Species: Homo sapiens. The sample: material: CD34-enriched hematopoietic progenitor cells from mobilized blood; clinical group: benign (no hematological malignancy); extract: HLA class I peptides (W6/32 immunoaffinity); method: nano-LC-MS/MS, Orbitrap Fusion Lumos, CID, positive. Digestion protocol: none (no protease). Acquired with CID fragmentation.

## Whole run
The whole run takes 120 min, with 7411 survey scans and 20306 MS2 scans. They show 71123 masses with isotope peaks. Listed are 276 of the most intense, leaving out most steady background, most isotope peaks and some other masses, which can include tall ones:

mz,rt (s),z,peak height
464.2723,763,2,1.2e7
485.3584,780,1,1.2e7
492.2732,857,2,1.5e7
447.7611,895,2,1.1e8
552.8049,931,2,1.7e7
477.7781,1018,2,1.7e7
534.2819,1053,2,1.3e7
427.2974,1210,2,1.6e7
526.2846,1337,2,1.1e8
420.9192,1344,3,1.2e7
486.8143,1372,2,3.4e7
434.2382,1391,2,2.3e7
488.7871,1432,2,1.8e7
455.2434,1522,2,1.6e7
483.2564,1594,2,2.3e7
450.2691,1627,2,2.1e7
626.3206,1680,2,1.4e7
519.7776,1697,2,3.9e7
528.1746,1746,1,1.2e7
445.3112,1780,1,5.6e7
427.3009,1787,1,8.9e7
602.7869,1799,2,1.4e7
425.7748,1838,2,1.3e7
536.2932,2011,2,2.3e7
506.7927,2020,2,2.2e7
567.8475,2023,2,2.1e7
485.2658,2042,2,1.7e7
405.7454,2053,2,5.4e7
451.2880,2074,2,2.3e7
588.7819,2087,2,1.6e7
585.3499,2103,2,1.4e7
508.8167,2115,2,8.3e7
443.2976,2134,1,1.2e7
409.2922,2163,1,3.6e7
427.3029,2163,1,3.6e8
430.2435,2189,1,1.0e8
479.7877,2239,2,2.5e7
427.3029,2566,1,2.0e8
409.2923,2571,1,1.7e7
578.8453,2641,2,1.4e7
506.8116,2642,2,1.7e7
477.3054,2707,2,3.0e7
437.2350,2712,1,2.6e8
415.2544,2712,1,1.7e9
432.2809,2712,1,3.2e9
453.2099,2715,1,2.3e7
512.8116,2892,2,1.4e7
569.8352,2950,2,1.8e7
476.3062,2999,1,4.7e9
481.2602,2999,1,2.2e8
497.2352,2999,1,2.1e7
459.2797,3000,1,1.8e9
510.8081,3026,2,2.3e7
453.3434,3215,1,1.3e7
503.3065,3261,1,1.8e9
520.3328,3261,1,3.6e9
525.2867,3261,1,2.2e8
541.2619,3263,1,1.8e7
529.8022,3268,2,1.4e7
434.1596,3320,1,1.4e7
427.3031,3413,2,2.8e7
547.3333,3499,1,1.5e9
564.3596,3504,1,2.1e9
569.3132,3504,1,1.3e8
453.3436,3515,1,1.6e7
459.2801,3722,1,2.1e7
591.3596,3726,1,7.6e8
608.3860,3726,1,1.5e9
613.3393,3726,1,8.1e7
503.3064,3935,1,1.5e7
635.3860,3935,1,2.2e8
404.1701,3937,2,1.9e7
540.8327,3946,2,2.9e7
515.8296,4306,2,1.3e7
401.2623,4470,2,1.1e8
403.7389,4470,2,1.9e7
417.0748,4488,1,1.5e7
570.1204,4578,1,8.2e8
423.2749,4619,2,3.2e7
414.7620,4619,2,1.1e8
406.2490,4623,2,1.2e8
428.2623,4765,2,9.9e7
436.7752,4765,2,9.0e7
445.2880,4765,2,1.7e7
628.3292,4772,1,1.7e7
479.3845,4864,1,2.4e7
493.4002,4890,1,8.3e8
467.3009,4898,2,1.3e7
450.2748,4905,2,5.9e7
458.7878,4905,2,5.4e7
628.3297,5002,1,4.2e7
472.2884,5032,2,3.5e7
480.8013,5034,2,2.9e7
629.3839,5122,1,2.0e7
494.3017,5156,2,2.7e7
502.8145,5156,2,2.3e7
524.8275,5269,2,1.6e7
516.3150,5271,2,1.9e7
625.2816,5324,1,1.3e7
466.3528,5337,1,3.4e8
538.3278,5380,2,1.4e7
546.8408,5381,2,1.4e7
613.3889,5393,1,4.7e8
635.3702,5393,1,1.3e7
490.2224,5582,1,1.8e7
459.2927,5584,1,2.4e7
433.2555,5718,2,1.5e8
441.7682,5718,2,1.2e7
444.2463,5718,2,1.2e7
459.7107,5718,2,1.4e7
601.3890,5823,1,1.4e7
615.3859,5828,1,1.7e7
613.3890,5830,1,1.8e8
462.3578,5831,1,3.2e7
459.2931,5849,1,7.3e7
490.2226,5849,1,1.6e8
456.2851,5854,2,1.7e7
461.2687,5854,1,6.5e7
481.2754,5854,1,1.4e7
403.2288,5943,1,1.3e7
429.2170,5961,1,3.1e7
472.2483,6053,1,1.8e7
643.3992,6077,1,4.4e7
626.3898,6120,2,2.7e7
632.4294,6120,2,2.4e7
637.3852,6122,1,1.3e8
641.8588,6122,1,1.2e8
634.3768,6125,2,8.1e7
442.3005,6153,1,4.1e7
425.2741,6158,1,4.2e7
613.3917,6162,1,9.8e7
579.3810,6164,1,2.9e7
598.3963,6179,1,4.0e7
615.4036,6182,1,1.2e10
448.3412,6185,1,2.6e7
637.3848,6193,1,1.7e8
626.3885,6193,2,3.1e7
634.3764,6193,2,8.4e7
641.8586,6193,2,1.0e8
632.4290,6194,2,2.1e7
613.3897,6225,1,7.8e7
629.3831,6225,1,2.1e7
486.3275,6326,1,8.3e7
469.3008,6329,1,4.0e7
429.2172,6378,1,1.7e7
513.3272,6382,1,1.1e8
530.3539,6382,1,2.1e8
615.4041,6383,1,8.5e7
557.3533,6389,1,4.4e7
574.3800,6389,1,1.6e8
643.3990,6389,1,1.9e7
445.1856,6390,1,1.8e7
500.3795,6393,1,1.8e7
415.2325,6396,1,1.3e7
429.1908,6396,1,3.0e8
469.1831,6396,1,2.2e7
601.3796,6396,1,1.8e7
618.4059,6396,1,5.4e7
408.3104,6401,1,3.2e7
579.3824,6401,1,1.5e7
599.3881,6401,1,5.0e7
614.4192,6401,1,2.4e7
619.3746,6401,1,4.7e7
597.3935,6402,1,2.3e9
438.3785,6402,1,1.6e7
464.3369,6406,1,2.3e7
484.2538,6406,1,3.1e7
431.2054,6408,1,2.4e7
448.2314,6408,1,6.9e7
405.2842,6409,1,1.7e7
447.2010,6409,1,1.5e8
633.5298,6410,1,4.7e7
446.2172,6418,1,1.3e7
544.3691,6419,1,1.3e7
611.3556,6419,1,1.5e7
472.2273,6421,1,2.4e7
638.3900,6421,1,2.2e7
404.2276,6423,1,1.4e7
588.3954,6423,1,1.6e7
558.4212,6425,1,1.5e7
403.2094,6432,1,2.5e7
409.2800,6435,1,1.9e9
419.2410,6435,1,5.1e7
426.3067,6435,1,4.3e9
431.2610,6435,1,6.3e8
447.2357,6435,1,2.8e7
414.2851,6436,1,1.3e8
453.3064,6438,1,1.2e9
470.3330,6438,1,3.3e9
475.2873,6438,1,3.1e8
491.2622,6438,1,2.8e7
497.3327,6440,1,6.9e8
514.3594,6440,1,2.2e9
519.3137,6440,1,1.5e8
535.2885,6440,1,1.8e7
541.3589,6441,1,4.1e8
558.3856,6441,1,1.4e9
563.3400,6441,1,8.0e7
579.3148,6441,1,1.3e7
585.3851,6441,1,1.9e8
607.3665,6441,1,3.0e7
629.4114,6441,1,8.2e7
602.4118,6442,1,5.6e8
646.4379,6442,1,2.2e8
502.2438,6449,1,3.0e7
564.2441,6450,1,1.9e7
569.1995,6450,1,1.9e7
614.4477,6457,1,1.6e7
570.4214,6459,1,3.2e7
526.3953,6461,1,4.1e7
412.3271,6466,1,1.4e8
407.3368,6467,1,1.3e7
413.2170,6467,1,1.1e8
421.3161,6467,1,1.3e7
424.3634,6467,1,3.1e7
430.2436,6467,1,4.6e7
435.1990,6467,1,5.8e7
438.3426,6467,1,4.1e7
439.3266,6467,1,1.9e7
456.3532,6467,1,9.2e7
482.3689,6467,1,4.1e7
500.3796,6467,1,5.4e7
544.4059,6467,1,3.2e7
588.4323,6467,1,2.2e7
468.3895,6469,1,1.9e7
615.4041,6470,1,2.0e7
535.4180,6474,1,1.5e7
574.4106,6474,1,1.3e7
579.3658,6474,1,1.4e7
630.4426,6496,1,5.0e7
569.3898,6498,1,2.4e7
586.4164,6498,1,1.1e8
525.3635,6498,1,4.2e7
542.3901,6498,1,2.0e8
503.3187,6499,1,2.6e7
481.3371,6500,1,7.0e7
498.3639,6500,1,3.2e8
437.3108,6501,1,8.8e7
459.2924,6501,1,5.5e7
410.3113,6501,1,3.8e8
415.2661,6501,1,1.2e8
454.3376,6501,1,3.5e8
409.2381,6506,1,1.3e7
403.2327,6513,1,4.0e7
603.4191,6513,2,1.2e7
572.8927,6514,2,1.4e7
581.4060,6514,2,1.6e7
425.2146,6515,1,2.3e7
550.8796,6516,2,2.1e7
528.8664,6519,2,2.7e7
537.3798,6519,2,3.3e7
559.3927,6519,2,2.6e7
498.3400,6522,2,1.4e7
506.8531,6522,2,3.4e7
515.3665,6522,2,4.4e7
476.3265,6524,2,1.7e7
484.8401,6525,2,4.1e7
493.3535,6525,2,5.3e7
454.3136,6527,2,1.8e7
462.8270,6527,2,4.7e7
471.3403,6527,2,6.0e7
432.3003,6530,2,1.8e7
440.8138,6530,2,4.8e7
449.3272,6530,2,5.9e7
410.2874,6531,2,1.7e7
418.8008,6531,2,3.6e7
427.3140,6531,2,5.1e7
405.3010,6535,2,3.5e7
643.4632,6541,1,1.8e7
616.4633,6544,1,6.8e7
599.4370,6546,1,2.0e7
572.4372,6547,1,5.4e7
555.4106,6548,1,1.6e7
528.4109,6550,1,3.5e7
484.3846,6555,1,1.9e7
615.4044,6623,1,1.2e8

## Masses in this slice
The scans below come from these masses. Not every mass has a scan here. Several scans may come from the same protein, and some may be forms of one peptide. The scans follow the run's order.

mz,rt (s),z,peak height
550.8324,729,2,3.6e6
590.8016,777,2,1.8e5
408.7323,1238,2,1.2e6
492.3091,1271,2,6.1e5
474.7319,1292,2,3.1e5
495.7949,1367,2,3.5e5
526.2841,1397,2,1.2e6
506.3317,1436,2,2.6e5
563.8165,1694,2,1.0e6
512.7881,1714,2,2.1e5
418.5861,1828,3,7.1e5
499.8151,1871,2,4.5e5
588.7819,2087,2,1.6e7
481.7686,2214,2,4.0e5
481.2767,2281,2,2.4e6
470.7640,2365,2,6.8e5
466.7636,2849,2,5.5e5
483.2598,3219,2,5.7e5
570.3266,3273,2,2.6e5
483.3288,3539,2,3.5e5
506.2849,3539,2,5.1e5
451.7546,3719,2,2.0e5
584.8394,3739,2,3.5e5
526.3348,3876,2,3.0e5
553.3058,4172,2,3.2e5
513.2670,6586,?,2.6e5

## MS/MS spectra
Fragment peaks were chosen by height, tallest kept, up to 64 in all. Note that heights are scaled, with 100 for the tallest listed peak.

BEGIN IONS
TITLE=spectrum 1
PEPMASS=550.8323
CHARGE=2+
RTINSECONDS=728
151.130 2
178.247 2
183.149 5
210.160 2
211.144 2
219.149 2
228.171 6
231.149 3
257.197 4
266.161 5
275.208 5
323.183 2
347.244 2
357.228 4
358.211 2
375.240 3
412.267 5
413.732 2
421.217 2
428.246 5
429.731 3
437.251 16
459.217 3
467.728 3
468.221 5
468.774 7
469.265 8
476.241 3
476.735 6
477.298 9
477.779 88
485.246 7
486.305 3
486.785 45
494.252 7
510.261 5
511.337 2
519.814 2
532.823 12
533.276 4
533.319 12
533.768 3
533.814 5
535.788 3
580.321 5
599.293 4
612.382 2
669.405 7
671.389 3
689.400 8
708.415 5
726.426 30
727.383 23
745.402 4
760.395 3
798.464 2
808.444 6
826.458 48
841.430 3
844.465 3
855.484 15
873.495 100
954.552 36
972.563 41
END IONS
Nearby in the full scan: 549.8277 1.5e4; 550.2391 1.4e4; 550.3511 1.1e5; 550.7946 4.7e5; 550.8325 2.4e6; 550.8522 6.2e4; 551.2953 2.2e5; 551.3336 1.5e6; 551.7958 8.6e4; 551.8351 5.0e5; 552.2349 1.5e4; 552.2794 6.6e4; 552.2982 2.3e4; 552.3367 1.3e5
Proposed sequence: KVFGGTVHKK, very high
Source protein: GMP synthase [glutamine-hydrolyzing] (GMPS, P49915)
Ions assigned: 275.208 [y2]; 412.267 [y3]; 511.337 [y4]; 612.382 [y5]; 669.405 [y6]; 726.426 [y7]; 873.495 [y8]; 437.251 [y8 2+]; 972.563 [y9]; 486.785 [y9 2+]; 228.171 [b2]; 375.240 [b3]; 689.400 [b7]; 826.458 [b8]; 413.732 [b8 2+]; 954.552 [b9]; 477.779 [b9 2+]; 257.197 [y2-H2O]; 708.415 [y7-H2O]; 855.484 [y8-H2O]; 428.246 [y8-H2O 2+]; 210.160 [b2-H2O]; 211.144 [b2-NH3]; 357.228 [b3-H2O]; 358.211 [b3-NH3]; 671.389 [b7-H2O]; 808.444 [b8-H2O]; 468.774 [b9-H2O 2+]; 469.265 [b9-NH3 2+]; 347.244 [a3]; 798.464 [a8]; 266.161 [internal HK]

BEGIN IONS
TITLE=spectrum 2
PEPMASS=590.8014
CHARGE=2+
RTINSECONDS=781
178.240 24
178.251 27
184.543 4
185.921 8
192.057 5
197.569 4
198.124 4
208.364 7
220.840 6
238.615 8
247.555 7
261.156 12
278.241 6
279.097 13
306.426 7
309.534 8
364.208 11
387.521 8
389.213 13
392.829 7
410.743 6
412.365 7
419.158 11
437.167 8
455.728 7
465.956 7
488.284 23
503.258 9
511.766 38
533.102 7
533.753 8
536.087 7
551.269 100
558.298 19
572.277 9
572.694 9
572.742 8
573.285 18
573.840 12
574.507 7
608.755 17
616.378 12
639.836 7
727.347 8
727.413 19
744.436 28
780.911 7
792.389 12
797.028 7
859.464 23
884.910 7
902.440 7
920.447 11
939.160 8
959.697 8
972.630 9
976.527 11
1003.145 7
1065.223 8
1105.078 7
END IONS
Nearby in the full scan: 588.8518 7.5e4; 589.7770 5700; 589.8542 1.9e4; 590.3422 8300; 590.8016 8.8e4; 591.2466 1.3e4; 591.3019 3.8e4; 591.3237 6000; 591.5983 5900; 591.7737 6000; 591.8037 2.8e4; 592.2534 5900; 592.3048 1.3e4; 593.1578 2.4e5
Proposed sequence: GTYDQKVQGGK, very high
Source protein: Tubulin polymerization-promoting protein (TPPP, O94811)
Ions assigned: 261.156 [y3]; 389.213 [y4]; 488.284 [y5]; 616.378 [y6]; 744.436 [y7]; 859.464 [y8]; 511.766 [y9 2+]; 437.167 [b4]; 792.389 [b7]; 920.447 [b8]; 727.413 [y7-NH3]; 364.208 [y7-NH3 2+]; 503.258 [y9-NH3 2+]; 419.158 [b4-H2O]; 902.440 [b8-H2O]

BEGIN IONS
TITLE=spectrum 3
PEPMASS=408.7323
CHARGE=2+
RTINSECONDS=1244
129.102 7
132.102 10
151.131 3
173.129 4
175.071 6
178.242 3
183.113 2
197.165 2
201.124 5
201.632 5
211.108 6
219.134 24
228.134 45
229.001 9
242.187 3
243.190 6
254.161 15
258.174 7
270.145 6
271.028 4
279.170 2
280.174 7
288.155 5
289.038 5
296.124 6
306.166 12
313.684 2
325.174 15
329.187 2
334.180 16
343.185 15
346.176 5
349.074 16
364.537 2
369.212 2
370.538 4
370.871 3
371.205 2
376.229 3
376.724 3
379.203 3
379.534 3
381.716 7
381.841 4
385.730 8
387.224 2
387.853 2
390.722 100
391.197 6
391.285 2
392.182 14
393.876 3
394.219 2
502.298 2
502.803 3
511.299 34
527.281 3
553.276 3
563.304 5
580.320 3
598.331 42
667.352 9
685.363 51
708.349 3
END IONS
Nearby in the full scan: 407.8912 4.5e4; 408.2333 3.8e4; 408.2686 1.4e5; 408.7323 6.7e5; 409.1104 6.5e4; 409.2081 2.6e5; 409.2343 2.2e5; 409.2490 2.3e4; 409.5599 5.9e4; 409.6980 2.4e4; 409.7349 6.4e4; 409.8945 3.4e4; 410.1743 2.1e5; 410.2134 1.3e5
Proposed sequence: RPGTVSSL, high
Source protein: Protein DEK (DEK, P35659)
Ions assigned: 132.102 [y1]; 219.134 [y2]; 306.166 [y3]; 563.304 [y6]; 254.161 [b2]; 511.299 [b5]; 598.331 [b6]; 685.363 [b7]; 343.185 [b7 2+]; 201.124 [y2-H2O]; 288.155 [y3-H2O]; 387.224 [y4-H2O]; 394.219 [b4-H2O]; 580.320 [b6-H2O]; 667.352 [b7-H2O]; 334.180 [b7-H2O 2+]; 175.071 [internal SS]

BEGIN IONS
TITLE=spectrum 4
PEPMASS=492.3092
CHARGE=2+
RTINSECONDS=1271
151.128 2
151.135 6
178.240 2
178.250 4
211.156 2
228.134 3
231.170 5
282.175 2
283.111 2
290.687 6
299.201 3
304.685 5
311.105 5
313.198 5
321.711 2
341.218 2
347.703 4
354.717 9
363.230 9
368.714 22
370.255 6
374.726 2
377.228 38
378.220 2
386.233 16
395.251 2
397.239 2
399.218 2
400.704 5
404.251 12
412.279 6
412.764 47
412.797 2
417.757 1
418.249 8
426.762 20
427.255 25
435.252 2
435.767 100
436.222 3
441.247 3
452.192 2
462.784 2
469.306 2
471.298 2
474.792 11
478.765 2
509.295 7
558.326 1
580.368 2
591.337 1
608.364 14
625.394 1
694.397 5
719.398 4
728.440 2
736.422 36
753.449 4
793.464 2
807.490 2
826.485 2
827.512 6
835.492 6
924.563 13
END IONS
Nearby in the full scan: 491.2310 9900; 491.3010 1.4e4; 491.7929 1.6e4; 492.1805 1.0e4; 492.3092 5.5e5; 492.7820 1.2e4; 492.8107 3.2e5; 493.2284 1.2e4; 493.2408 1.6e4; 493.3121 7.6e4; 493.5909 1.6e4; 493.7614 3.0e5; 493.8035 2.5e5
Proposed sequence: RVRGGVQVL, very high
Source protein: Cullin-4B (CUL4B, Q13620)
Ions assigned: 231.170 [y2]; 728.440 [y7]; 827.512 [y8]; 412.279 [b3]; 625.394 [b6]; 313.198 [b6 2+]; 753.449 [b7]; 377.228 [b7 2+]; 426.762 [b8 2+]; 341.218 [y3-H2O]; 395.251 [b3-NH3]; 509.295 [b5-NH3]; 608.364 [b6-NH3]; 304.685 [b6-NH3 2+]; 736.422 [b7-NH3]; 368.714 [b7-NH3 2+]; 835.492 [b8-NH3]; 417.757 [b8-H2O 2+]; 418.249 [b8-NH3 2+]

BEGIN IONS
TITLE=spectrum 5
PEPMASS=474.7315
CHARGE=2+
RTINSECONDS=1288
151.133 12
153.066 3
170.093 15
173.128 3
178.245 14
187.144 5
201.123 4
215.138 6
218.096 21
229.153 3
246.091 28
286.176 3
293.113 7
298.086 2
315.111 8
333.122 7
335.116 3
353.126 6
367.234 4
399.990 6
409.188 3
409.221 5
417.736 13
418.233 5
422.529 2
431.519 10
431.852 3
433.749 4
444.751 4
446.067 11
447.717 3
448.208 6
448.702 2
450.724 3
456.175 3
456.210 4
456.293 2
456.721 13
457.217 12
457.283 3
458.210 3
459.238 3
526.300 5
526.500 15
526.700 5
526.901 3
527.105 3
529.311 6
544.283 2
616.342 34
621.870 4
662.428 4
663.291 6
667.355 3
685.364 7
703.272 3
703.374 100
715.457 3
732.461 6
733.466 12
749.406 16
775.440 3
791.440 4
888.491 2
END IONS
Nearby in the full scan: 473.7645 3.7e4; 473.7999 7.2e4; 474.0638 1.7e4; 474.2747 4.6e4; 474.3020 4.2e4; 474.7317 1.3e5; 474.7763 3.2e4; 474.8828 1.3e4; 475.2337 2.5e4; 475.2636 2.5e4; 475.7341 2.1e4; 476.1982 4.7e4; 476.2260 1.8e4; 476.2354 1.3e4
Proposed sequence: NMSSSRGPL, very high
Source protein: RNA-binding motif protein, X chromosome (RBMX, P38159) (or a close relative)
Ions assigned: 229.153 [y2]; 286.176 [y3]; 529.311 [y5]; 616.342 [y6]; 703.374 [y7]; 246.091 [b2]; 333.122 [b3]; 663.291 [b6]; 409.188 [b8 2+]; 685.364 [y7-H2O]; 315.111 [b3-H2O]; 218.096 [a2]

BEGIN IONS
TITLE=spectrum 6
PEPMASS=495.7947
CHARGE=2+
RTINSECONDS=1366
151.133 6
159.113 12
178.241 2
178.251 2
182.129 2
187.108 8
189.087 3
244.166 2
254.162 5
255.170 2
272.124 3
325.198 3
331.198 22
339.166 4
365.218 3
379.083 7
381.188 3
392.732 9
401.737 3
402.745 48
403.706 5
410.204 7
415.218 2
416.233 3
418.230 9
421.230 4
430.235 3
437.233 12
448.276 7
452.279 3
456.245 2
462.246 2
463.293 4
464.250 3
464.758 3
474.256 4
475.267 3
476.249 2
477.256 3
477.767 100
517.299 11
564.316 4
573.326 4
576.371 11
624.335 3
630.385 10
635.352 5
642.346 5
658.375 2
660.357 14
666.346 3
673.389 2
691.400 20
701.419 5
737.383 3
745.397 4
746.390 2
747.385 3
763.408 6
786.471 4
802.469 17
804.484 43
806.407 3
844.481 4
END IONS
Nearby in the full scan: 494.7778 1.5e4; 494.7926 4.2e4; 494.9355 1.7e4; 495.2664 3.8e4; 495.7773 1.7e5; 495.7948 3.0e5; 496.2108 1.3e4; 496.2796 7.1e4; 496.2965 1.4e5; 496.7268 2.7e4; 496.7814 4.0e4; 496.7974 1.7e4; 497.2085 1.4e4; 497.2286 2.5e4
Proposed sequence: SVLDKSLTK, very high
Source protein: Probable helicase with zinc finger domain (HELZ, P42694)
Ions assigned: 448.276 [y4]; 576.371 [y5]; 691.400 [y6]; 804.484 [y7]; 402.745 [y7 2+]; 452.279 [y8 2+]; 187.108 [b2]; 415.218 [b4]; 844.481 [b8]; 673.389 [y6-H2O]; 786.471 [y7-H2O]; 159.113 [a2]

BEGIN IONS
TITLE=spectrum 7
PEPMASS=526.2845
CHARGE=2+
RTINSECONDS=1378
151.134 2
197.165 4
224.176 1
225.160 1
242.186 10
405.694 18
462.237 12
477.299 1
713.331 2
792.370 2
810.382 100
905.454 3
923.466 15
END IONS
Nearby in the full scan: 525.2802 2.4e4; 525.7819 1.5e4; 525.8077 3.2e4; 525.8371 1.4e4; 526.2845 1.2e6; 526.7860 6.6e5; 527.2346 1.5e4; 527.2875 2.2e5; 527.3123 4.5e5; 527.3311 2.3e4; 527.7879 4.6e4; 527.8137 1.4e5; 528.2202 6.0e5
Proposed sequence: KLPGGSYMAK, moderate; or KLPSYGMQK, very low
Source protein: HLA class II histocompatibility antigen, DR beta 5 chain (HLA-DRB5, Q30154), if the peptide is right
Ions assigned for the first candidate: 713.331 [y7]; 810.382 [y8]; 405.694 [y8 2+]; 923.466 [y9]; 462.237 [y9 2+]; 242.186 [b2]; 905.454 [b9]; 792.370 [y8-H2O]; 224.176 [b2-H2O]; 225.160 [b2-NH3]

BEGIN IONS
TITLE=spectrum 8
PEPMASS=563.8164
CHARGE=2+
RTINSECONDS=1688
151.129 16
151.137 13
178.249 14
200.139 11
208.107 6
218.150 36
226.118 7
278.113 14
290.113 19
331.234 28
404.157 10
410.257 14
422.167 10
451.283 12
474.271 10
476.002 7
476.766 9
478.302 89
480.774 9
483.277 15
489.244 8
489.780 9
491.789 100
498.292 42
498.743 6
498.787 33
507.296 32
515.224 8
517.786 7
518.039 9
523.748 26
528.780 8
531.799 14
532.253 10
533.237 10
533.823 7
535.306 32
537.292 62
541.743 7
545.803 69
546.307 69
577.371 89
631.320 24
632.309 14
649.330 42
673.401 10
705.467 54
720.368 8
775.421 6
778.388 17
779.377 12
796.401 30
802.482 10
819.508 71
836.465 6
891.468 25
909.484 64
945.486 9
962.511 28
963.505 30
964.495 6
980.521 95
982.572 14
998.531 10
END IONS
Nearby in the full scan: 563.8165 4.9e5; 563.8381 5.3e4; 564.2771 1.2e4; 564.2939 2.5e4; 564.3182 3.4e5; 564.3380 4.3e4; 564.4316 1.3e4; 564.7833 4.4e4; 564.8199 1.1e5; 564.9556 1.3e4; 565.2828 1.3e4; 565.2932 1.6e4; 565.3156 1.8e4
Proposed sequence: GSYNKVFLAK, very high
Source protein: 26S proteasome non-ATPase regulatory subunit 8 (PSMD8, P48556)
Ions assigned: 218.150 [y2]; 331.234 [y3]; 478.302 [y4]; 577.371 [y5]; 705.467 [y6]; 819.508 [y7]; 410.257 [y7 2+]; 982.572 [y8]; 491.789 [y8 2+]; 535.306 [y9 2+]; 422.167 [b4]; 649.330 [b6]; 796.401 [b7]; 909.484 [b8]; 980.521 [b9]; 200.139 [y2-H2O]; 802.482 [y7-NH3]; 483.277 [y8-NH3 2+]; 290.113 [b3-H2O]; 404.157 [b4-H2O]; 532.253 [b5-H2O]; 533.237 [b5-NH3]; 631.320 [b6-H2O]; 632.309 [b6-NH3]; 778.388 [b7-H2O]; 779.377 [b7-NH3]; 891.468 [b8-H2O]; 962.511 [b9-H2O]; 278.113 [internal YN]

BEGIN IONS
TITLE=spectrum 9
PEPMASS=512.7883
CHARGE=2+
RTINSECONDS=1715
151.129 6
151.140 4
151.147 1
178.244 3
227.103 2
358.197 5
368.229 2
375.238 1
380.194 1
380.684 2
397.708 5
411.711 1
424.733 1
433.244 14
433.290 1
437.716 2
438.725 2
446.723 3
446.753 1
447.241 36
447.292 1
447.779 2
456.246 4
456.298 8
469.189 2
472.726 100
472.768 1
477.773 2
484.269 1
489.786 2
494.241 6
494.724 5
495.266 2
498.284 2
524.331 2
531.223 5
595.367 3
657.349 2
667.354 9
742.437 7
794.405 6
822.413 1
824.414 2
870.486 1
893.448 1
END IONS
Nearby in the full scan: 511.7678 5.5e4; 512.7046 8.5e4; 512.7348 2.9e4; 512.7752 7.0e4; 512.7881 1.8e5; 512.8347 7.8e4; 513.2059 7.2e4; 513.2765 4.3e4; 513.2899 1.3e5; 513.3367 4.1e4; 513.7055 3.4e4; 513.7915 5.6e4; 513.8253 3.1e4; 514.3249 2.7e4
Proposed sequence: GPQFARHVL, very high
Source protein: Protein NYNRIN (NYNRIN, Q9P2P1)
Ions assigned: 368.229 [y3]; 524.331 [y4]; 595.367 [y5]; 742.437 [y6]; 657.349 [b6]; 794.405 [b7]; 397.708 [b7 2+]; 447.241 [b8 2+]; 438.725 [b8-NH3 2+]

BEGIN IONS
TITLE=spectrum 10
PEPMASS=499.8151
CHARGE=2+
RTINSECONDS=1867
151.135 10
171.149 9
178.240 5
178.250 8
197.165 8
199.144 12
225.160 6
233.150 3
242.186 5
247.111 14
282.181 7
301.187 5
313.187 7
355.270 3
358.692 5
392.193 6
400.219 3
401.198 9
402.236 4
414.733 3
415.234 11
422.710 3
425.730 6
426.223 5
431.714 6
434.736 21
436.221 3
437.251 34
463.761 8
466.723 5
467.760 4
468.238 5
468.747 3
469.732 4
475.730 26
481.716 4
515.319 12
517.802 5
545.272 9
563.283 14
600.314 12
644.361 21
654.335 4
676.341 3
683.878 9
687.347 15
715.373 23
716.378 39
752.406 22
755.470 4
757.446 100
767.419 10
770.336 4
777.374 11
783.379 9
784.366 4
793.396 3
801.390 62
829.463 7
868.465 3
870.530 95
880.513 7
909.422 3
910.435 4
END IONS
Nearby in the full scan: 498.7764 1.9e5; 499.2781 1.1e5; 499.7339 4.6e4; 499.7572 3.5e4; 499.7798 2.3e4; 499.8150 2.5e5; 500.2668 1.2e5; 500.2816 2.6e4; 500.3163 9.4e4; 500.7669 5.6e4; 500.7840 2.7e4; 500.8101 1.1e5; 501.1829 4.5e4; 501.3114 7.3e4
Proposed sequence: KLLELTGPK, very high
Source protein: Alpha-1B-glycoprotein (A1BG, P04217)
Ions assigned: 301.187 [y3]; 402.236 [y4]; 515.319 [y5]; 644.361 [y6]; 757.446 [y7]; 870.530 [y8]; 242.186 [b2]; 355.270 [b3]; 755.470 [b7]; 225.160 [b2-NH3]

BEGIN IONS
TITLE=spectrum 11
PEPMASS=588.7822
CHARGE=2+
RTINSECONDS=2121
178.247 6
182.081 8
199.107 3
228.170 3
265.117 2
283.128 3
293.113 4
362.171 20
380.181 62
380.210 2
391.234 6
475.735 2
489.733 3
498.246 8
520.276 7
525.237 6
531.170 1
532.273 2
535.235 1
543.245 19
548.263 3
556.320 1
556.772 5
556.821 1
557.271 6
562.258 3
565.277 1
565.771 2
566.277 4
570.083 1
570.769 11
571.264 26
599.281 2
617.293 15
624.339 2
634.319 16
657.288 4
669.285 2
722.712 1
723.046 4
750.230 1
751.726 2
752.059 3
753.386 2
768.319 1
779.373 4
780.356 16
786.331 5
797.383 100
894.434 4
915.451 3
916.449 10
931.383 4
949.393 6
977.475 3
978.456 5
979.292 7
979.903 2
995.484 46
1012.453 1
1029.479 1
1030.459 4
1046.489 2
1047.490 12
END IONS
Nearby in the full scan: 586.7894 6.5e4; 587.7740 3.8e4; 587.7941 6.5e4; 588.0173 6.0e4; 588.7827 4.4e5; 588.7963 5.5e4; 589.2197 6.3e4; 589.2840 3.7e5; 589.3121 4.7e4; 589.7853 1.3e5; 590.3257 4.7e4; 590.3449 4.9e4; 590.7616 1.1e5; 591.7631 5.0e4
Proposed sequence: KVYENYPTY, very high
Source protein: Protein DEK (DEK, P35659)
Ions assigned: 182.081 [y1]; 283.128 [y2]; 380.181 [y3]; 543.245 [y4]; 657.288 [y5]; 786.331 [y6]; 949.393 [y7]; 228.170 [b2]; 391.234 [b3]; 520.276 [b4]; 634.319 [b5]; 797.383 [b6]; 894.434 [b7]; 995.484 [b8]; 498.246 [b8 2+]; 265.117 [y2-H2O]; 362.171 [y3-H2O]; 525.237 [y4-H2O]; 768.319 [y6-H2O]; 931.383 [y7-H2O]; 1030.459 [y8-H2O]; 617.293 [b5-NH3]; 779.373 [b6-H2O]; 780.356 [b6-NH3]; 977.475 [b8-H2O]; 978.456 [b8-NH3]; 489.733 [b8-NH3 2+]; 199.107 [internal PT]; 293.113 [internal YE]

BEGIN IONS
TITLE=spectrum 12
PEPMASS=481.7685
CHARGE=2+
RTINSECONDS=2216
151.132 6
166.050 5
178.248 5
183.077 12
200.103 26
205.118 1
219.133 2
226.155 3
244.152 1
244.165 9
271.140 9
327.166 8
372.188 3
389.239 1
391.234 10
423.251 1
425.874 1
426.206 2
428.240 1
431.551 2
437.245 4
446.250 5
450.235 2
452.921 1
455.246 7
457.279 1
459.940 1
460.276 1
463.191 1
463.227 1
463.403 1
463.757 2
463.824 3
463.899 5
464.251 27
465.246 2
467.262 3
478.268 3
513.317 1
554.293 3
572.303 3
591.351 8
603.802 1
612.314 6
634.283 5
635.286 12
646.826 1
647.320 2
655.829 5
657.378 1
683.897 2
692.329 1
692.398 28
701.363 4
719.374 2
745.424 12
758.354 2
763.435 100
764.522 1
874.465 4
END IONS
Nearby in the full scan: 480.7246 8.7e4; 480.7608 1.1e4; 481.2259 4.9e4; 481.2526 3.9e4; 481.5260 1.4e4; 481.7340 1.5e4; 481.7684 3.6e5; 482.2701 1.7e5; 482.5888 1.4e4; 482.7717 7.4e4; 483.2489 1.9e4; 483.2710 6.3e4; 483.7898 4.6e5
Proposed sequence: AQATISFPK, very high
Source protein: Cell division control protein 6 homolog (CDC6, Q99741)
Ions assigned: 244.165 [y2]; 391.234 [y3]; 478.268 [y4]; 591.351 [y5]; 692.398 [y6]; 763.435 [y7]; 446.250 [y8 2+]; 200.103 [b2]; 271.140 [b3]; 372.188 [b4]; 572.303 [b6]; 719.374 [b7]; 226.155 [y2-H2O]; 745.424 [y7-H2O]; 874.465 [y8-NH3]; 437.245 [y8-H2O 2+]; 183.077 [b2-NH3]; 467.262 [b5-H2O]; 554.293 [b6-H2O]; 701.363 [b7-H2O]

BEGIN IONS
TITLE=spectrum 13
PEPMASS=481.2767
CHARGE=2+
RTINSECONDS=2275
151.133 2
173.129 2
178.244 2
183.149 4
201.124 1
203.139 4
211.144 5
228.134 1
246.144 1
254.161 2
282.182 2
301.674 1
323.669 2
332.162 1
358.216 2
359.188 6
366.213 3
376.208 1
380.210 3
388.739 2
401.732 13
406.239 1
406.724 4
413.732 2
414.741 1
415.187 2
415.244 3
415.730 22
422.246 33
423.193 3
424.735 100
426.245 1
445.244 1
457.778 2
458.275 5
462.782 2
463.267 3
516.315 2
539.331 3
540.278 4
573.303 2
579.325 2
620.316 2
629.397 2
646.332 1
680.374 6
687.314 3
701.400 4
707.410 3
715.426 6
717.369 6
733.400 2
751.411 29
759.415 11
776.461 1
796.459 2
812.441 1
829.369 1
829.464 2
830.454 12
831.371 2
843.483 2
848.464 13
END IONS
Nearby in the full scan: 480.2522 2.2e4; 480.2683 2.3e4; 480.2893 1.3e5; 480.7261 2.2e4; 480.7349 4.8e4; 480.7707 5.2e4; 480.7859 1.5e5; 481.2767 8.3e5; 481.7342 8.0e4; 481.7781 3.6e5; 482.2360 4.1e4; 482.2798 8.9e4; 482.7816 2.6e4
Proposed sequence: LPATRGYAL, very high
Source protein: AP-1 complex subunit gamma-like 2 (AP1G2, O75843)
Ions assigned: 203.139 [y2]; 579.325 [y5]; 680.374 [y6]; 751.411 [y7]; 376.208 [y7 2+]; 848.464 [y8]; 424.735 [y8 2+]; 211.144 [b2]; 282.182 [b3]; 539.331 [b5]; 759.415 [b7]; 380.210 [b7 2+]; 830.454 [b8]; 415.730 [b8 2+]; 733.400 [y7-H2O]; 812.441 [b8-H2O]; 406.724 [b8-H2O 2+]; 183.149 [a2]; 426.245 [internal PATR]; 646.332 [internal PATRGY]

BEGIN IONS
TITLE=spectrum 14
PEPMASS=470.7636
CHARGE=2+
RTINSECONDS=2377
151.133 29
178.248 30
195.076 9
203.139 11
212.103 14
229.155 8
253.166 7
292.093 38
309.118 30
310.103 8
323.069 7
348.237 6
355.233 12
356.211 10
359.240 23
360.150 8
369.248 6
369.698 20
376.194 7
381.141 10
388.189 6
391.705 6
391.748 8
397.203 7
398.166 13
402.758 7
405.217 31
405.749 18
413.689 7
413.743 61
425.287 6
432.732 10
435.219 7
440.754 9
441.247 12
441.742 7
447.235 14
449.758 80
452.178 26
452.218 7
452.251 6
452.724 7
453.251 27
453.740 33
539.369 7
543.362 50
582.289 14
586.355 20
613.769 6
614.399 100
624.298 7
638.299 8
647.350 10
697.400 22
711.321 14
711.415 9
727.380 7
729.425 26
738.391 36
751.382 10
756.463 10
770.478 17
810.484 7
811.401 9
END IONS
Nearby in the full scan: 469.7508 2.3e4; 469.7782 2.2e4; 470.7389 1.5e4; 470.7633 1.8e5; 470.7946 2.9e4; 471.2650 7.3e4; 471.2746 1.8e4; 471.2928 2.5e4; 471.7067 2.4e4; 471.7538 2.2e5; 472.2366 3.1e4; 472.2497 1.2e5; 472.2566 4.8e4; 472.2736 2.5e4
Proposed sequence: NPDAALRAL, very high
Source protein: Coatomer subunit epsilon (COPE, O14579)
Ions assigned: 203.139 [y2]; 359.240 [y3]; 543.362 [y5]; 614.399 [y6]; 729.425 [y7]; 413.743 [y8 2+]; 212.103 [b2]; 398.166 [b4]; 582.289 [b6]; 738.391 [b7]; 369.698 [b7 2+]; 405.217 [b8 2+]; 711.415 [y7-H2O]; 356.211 [y7-H2O 2+]; 195.076 [b2-NH3]; 309.118 [b3-H2O]; 310.103 [b3-NH3]; 381.141 [b4-NH3]; 452.178 [b5-NH3]

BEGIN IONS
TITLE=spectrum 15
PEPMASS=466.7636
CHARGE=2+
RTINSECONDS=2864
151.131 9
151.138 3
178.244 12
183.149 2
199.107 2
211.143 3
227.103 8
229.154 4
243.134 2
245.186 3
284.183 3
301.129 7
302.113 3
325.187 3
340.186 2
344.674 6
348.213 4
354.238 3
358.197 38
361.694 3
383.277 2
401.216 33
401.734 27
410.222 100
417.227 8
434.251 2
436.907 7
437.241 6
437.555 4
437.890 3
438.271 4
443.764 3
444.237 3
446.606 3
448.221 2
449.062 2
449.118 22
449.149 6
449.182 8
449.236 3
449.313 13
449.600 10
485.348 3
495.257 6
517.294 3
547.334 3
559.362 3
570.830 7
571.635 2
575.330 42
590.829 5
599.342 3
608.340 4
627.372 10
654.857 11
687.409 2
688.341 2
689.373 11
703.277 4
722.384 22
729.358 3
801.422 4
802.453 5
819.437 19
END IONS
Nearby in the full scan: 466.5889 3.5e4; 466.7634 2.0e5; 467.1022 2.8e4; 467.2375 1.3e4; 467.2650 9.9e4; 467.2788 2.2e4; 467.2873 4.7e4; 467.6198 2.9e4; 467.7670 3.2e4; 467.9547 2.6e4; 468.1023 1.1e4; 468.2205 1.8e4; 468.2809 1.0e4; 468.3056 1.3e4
Proposed sequence: LPNIHPEL, very high
Source protein: Core histone macro-H2A.1 (MACROH2A1, O75367)
Ions assigned: 358.197 [y3]; 495.257 [y4]; 608.340 [y5]; 722.384 [y6]; 361.694 [y6 2+]; 819.437 [y7]; 410.222 [y7 2+]; 211.143 [b2]; 325.187 [b3]; 438.271 [b4]; 575.330 [b5]; 801.422 [b7]; 401.216 [b7 2+]; 243.134 [y2-H2O]; 340.186 [y3-H2O]; 183.149 [a2]; 547.334 [a5]; 199.107 [internal PE-CO]; 227.103 [internal PE]; 688.341 [internal PNIHPE]

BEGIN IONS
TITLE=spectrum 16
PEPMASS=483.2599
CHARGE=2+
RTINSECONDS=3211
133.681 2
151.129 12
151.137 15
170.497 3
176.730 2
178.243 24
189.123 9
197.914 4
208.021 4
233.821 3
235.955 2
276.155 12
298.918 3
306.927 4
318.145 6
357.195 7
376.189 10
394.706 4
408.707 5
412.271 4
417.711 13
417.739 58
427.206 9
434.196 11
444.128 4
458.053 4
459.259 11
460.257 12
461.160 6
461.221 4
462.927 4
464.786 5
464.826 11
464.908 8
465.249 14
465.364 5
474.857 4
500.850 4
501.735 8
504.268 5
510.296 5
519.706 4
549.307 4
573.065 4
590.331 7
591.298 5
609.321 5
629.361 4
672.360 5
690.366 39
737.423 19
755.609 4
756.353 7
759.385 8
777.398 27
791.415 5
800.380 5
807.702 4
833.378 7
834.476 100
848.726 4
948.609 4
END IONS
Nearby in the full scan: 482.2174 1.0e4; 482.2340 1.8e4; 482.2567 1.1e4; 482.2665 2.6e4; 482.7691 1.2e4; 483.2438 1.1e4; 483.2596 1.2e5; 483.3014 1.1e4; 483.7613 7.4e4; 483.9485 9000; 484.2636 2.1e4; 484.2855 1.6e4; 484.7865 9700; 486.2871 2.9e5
Proposed sequence: MPKFSVSGL, very high
Source protein: Neuroblast differentiation-associated protein AHNAK (AHNAK, Q09666)
Ions assigned: 189.123 [y2]; 276.155 [y3]; 609.321 [y6]; 737.423 [y7]; 834.476 [y8]; 417.739 [y8 2+]; 357.195 [b3]; 504.268 [b4]; 591.298 [b5]; 690.366 [b6]; 777.398 [b7]; 417.711 [b8 2+]; 672.360 [b6-H2O]; 759.385 [b7-H2O]; 408.707 [b8-H2O 2+]; 460.257 [internal PKFS]

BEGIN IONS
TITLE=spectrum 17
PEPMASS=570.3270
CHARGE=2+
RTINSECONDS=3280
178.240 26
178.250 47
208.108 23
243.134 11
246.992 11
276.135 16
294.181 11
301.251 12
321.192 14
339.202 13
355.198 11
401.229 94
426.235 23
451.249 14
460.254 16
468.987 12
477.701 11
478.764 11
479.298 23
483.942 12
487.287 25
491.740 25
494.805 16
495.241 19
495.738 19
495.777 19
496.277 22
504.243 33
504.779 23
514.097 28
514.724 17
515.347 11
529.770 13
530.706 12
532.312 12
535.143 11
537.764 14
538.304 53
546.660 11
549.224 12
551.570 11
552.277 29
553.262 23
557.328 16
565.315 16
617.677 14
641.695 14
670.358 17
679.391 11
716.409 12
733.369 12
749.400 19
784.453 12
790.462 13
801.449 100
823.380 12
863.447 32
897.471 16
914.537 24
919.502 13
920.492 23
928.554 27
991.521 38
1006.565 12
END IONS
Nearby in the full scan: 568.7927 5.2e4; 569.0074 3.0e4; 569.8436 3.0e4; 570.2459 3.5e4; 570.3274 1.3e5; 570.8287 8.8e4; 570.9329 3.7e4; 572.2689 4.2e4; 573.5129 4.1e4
Proposed sequence: not identified

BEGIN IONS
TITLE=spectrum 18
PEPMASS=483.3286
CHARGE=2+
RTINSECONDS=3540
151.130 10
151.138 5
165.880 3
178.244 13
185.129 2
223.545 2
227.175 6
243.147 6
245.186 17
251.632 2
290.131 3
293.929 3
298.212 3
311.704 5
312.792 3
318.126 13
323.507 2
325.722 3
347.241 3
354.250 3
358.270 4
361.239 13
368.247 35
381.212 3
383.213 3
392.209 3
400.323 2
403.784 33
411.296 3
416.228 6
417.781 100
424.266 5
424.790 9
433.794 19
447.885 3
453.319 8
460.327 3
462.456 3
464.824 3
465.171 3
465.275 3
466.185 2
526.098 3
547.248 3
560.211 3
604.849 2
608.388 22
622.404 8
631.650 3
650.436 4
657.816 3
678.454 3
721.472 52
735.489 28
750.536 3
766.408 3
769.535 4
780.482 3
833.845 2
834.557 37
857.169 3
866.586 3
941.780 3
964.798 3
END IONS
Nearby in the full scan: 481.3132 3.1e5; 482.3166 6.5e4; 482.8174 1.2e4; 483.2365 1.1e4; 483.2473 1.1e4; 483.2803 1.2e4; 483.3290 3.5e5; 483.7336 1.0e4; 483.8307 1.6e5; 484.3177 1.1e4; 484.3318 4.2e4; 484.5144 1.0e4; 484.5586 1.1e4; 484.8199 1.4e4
Proposed sequence: VPARALLIL, very high
Source protein: NLR family CARD domain-containing protein 3 (NLRC3, Q7RTR2)
Ions assigned: 245.186 [y2]; 358.270 [y3]; 769.535 [y7]; 866.586 [y8]; 433.794 [y8 2+]; 424.266 [b4]; 608.388 [b6]; 721.472 [b7]; 361.239 [b7 2+]; 834.557 [b8]; 417.781 [b8 2+]; 227.175 [y2-H2O]; 185.129 [internal AL]; 298.212 [internal ALL]; 411.296 [internal ALLI]; 622.404 [internal PARALL]

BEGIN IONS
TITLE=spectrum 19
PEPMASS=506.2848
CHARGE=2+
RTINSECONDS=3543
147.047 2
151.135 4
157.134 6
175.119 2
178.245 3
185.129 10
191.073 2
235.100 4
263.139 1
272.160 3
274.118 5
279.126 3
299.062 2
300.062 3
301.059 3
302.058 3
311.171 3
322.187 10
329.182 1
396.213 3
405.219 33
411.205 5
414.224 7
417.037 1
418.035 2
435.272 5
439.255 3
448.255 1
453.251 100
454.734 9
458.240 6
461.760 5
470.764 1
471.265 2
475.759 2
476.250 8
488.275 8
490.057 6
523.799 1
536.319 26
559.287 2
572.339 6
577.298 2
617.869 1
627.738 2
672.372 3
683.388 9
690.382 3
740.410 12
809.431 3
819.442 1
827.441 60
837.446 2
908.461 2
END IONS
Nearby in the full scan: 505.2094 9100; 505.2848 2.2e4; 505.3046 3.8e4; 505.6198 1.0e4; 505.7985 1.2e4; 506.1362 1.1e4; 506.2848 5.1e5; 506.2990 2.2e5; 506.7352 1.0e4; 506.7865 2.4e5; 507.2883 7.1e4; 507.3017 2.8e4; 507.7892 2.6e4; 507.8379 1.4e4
Proposed sequence: ALSGFTIFR, very high
Source protein: Glutamate-rich WD repeat-containing protein 1 (GRWD1, Q9BQ67)
Ions assigned: 175.119 [y1]; 322.187 [y2]; 435.272 [y3]; 536.319 [y4]; 683.388 [y5]; 740.410 [y6]; 827.441 [y7]; 414.224 [y7 2+]; 470.764 [y8 2+]; 185.129 [b2]; 272.160 [b3]; 329.182 [b4]; 476.250 [b5]; 577.298 [b6]; 690.382 [b7]; 837.446 [b8]; 809.431 [y7-H2O]; 405.219 [y7-H2O 2+]; 461.760 [y8-H2O 2+]; 311.171 [b4-H2O]; 458.240 [b5-H2O]; 559.287 [b6-H2O]; 672.372 [b7-H2O]; 819.442 [b8-H2O]; 157.134 [a2]; 448.255 [a5]

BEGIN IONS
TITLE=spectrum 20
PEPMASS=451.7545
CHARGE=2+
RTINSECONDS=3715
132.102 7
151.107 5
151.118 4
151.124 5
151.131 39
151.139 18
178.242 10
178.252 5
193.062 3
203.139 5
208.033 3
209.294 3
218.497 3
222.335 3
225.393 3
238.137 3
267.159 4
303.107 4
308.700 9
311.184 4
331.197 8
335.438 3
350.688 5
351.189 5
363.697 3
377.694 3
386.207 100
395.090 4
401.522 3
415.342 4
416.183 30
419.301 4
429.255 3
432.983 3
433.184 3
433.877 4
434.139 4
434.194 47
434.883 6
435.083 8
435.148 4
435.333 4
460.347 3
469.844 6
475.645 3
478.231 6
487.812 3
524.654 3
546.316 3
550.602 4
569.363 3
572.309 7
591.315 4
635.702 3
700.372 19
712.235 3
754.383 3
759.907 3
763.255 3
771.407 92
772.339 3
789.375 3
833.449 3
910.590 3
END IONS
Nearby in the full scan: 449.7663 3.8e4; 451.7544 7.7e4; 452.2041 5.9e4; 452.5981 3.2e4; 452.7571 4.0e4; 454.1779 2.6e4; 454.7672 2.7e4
Proposed sequence: TPLLM[+15.9949]QAL, very high
Source protein: HLA class II histocompatibility antigen gamma chain (CD74, P04233)
Ions assigned: 132.102 [y1]; 203.139 [y2]; 331.197 [y3]; 478.231 [y4]; 591.315 [y5]; 572.309 [b5]; 700.372 [b6]; 771.407 [b7]; 754.383 [b7-NH3]

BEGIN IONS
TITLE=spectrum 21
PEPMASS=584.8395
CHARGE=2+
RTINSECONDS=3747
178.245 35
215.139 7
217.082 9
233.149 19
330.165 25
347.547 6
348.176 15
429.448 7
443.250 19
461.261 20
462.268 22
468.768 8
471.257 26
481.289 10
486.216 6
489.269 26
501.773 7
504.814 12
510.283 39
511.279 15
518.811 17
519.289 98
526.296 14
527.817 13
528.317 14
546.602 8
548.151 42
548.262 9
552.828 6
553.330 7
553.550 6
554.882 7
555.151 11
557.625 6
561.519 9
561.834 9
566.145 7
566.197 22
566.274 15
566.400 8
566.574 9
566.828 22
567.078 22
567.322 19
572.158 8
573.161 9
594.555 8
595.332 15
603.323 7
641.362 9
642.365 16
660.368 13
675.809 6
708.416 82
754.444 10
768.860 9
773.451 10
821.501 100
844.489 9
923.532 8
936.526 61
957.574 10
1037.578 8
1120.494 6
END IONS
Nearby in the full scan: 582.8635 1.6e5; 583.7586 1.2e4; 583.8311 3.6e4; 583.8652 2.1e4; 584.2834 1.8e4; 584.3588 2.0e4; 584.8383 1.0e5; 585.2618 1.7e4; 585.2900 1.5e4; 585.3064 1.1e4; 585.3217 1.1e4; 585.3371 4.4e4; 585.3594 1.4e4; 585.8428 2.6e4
Proposed sequence: NPRLNILDTL, very high
Source protein: 26S proteasome non-ATPase regulatory subunit 2 (PSMD2, Q13200)
Ions assigned: 233.149 [y2]; 348.176 [y3]; 461.261 [y4]; 957.574 [y8]; 527.817 [y9 2+]; 481.289 [b4]; 595.332 [b5]; 708.416 [b6]; 821.501 [b7]; 936.526 [b8]; 468.768 [b8 2+]; 1037.578 [b9]; 519.289 [b9 2+]; 215.139 [y2-H2O]; 330.165 [y3-H2O]; 443.250 [y4-H2O]; 518.811 [y9-H2O 2+]; 510.283 [b9-H2O 2+]; 217.082 [internal DT]; 528.317 [y9 2+ isotope]

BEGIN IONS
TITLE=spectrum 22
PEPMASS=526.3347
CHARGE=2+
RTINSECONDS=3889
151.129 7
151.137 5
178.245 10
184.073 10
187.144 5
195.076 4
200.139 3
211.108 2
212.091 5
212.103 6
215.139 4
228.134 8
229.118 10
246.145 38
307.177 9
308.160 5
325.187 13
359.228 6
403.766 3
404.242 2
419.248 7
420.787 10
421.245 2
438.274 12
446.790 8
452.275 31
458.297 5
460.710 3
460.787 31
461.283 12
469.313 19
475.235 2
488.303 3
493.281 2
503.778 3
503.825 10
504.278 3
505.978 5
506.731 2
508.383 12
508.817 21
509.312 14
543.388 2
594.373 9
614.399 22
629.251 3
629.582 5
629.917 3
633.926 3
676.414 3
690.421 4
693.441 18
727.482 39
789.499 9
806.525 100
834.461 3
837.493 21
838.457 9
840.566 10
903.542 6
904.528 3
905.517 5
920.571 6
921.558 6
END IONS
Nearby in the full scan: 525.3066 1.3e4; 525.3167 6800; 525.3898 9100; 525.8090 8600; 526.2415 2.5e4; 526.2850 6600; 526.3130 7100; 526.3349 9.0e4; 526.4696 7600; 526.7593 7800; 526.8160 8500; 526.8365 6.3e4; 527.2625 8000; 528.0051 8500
Proposed sequence: NPLLRVINL, very high
Source protein: Ran GTPase-activating protein 1 (RANGAP1, P46060)
Ions assigned: 246.145 [y2]; 359.228 [y3]; 458.297 [y4]; 614.399 [y5]; 727.482 [y6]; 840.566 [y7]; 420.787 [y7 2+]; 469.313 [y8 2+]; 212.103 [b2]; 325.187 [b3]; 438.274 [b4]; 594.373 [b5]; 693.441 [b6]; 806.525 [b7]; 403.766 [b7 2+]; 920.571 [b8]; 460.787 [b8 2+]; 228.134 [y2-H2O]; 229.118 [y2-NH3]; 195.076 [b2-NH3]; 307.177 [b3-H2O]; 308.160 [b3-NH3]; 421.245 [b4-NH3]; 676.414 [b6-NH3]; 789.499 [b7-NH3]; 903.542 [b8-NH3]; 452.275 [b8-NH3 2+]

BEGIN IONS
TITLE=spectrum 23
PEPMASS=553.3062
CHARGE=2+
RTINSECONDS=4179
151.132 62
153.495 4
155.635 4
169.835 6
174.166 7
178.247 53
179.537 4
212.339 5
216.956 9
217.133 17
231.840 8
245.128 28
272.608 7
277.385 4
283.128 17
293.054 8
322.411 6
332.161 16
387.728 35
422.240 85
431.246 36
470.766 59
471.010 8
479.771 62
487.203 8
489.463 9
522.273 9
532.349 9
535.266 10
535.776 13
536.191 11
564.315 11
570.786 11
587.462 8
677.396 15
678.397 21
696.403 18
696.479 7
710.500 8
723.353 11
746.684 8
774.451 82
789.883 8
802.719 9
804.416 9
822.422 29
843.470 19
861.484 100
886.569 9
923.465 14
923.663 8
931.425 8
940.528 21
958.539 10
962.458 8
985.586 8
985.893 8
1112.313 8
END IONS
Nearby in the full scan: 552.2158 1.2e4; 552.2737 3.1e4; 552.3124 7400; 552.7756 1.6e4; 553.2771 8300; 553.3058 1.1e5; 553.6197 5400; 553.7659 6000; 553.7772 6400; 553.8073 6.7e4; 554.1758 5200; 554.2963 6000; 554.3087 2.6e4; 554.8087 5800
Proposed sequence: FPSPIRLEF, very high
Source protein: DNA polymerase delta catalytic subunit (POLD1, P28340)
Ions assigned: 564.315 [y4]; 677.396 [y5]; 774.451 [y6]; 387.728 [y6 2+]; 861.484 [y7]; 431.246 [y7 2+]; 958.539 [y8]; 479.771 [y8 2+]; 245.128 [b2]; 332.161 [b3]; 940.528 [b8]; 470.766 [b8 2+]; 843.470 [y7-H2O]; 422.240 [y7-H2O 2+]; 217.133 [a2]

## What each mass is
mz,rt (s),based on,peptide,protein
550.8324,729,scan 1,KVFGGTVHKK,GMPS
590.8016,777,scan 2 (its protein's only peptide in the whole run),GTYDQKVQGGK,TPPP (rests on one peptide)
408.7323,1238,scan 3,RPGTVSSL,DEK
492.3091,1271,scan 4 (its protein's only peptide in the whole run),RVRGGVQVL,CUL4B (rests on one peptide)
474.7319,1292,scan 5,NMSSSRGPL,RBMX (or a close relative)
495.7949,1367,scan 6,SVLDKSLTK,HELZ
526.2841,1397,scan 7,KLPGGSYMAK (uncertain),"HLA-DRB5, if the peptide is right"
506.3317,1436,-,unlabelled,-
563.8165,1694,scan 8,GSYNKVFLAK,PSMD8
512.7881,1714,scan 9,GPQFARHVL,NYNRIN
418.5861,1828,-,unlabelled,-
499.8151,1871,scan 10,KLLELTGPK,A1BG
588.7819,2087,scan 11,KVYENYPTY,DEK
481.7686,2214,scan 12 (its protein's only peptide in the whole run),AQATISFPK,CDC6 (rests on one peptide)
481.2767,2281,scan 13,LPATRGYAL,AP1G2
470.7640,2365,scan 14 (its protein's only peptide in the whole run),NPDAALRAL,COPE (rests on one peptide)
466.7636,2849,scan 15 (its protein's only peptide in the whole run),LPNIHPEL,MACROH2A1 (rests on one peptide)
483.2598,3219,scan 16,MPKFSVSGL,AHNAK
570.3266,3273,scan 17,unlabelled,-
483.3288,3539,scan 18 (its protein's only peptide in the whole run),VPARALLIL,NLRC3 (rests on one peptide)
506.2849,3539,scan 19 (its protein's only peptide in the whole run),ALSGFTIFR,GRWD1 (rests on one peptide)
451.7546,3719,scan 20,TPLLM[+15.9949]QAL,CD74
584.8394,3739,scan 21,NPRLNILDTL,PSMD2
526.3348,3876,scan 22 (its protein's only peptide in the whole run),NPLLRVINL,RANGAP1 (rests on one peptide)
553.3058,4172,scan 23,FPSPIRLEF,POLD1
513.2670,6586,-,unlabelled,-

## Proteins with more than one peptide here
- Scans 3 and 11: 2 peptides of Protein DEK (DEK, P35659). These scans cover residues 116-123 and 349-357 of its 375 residues.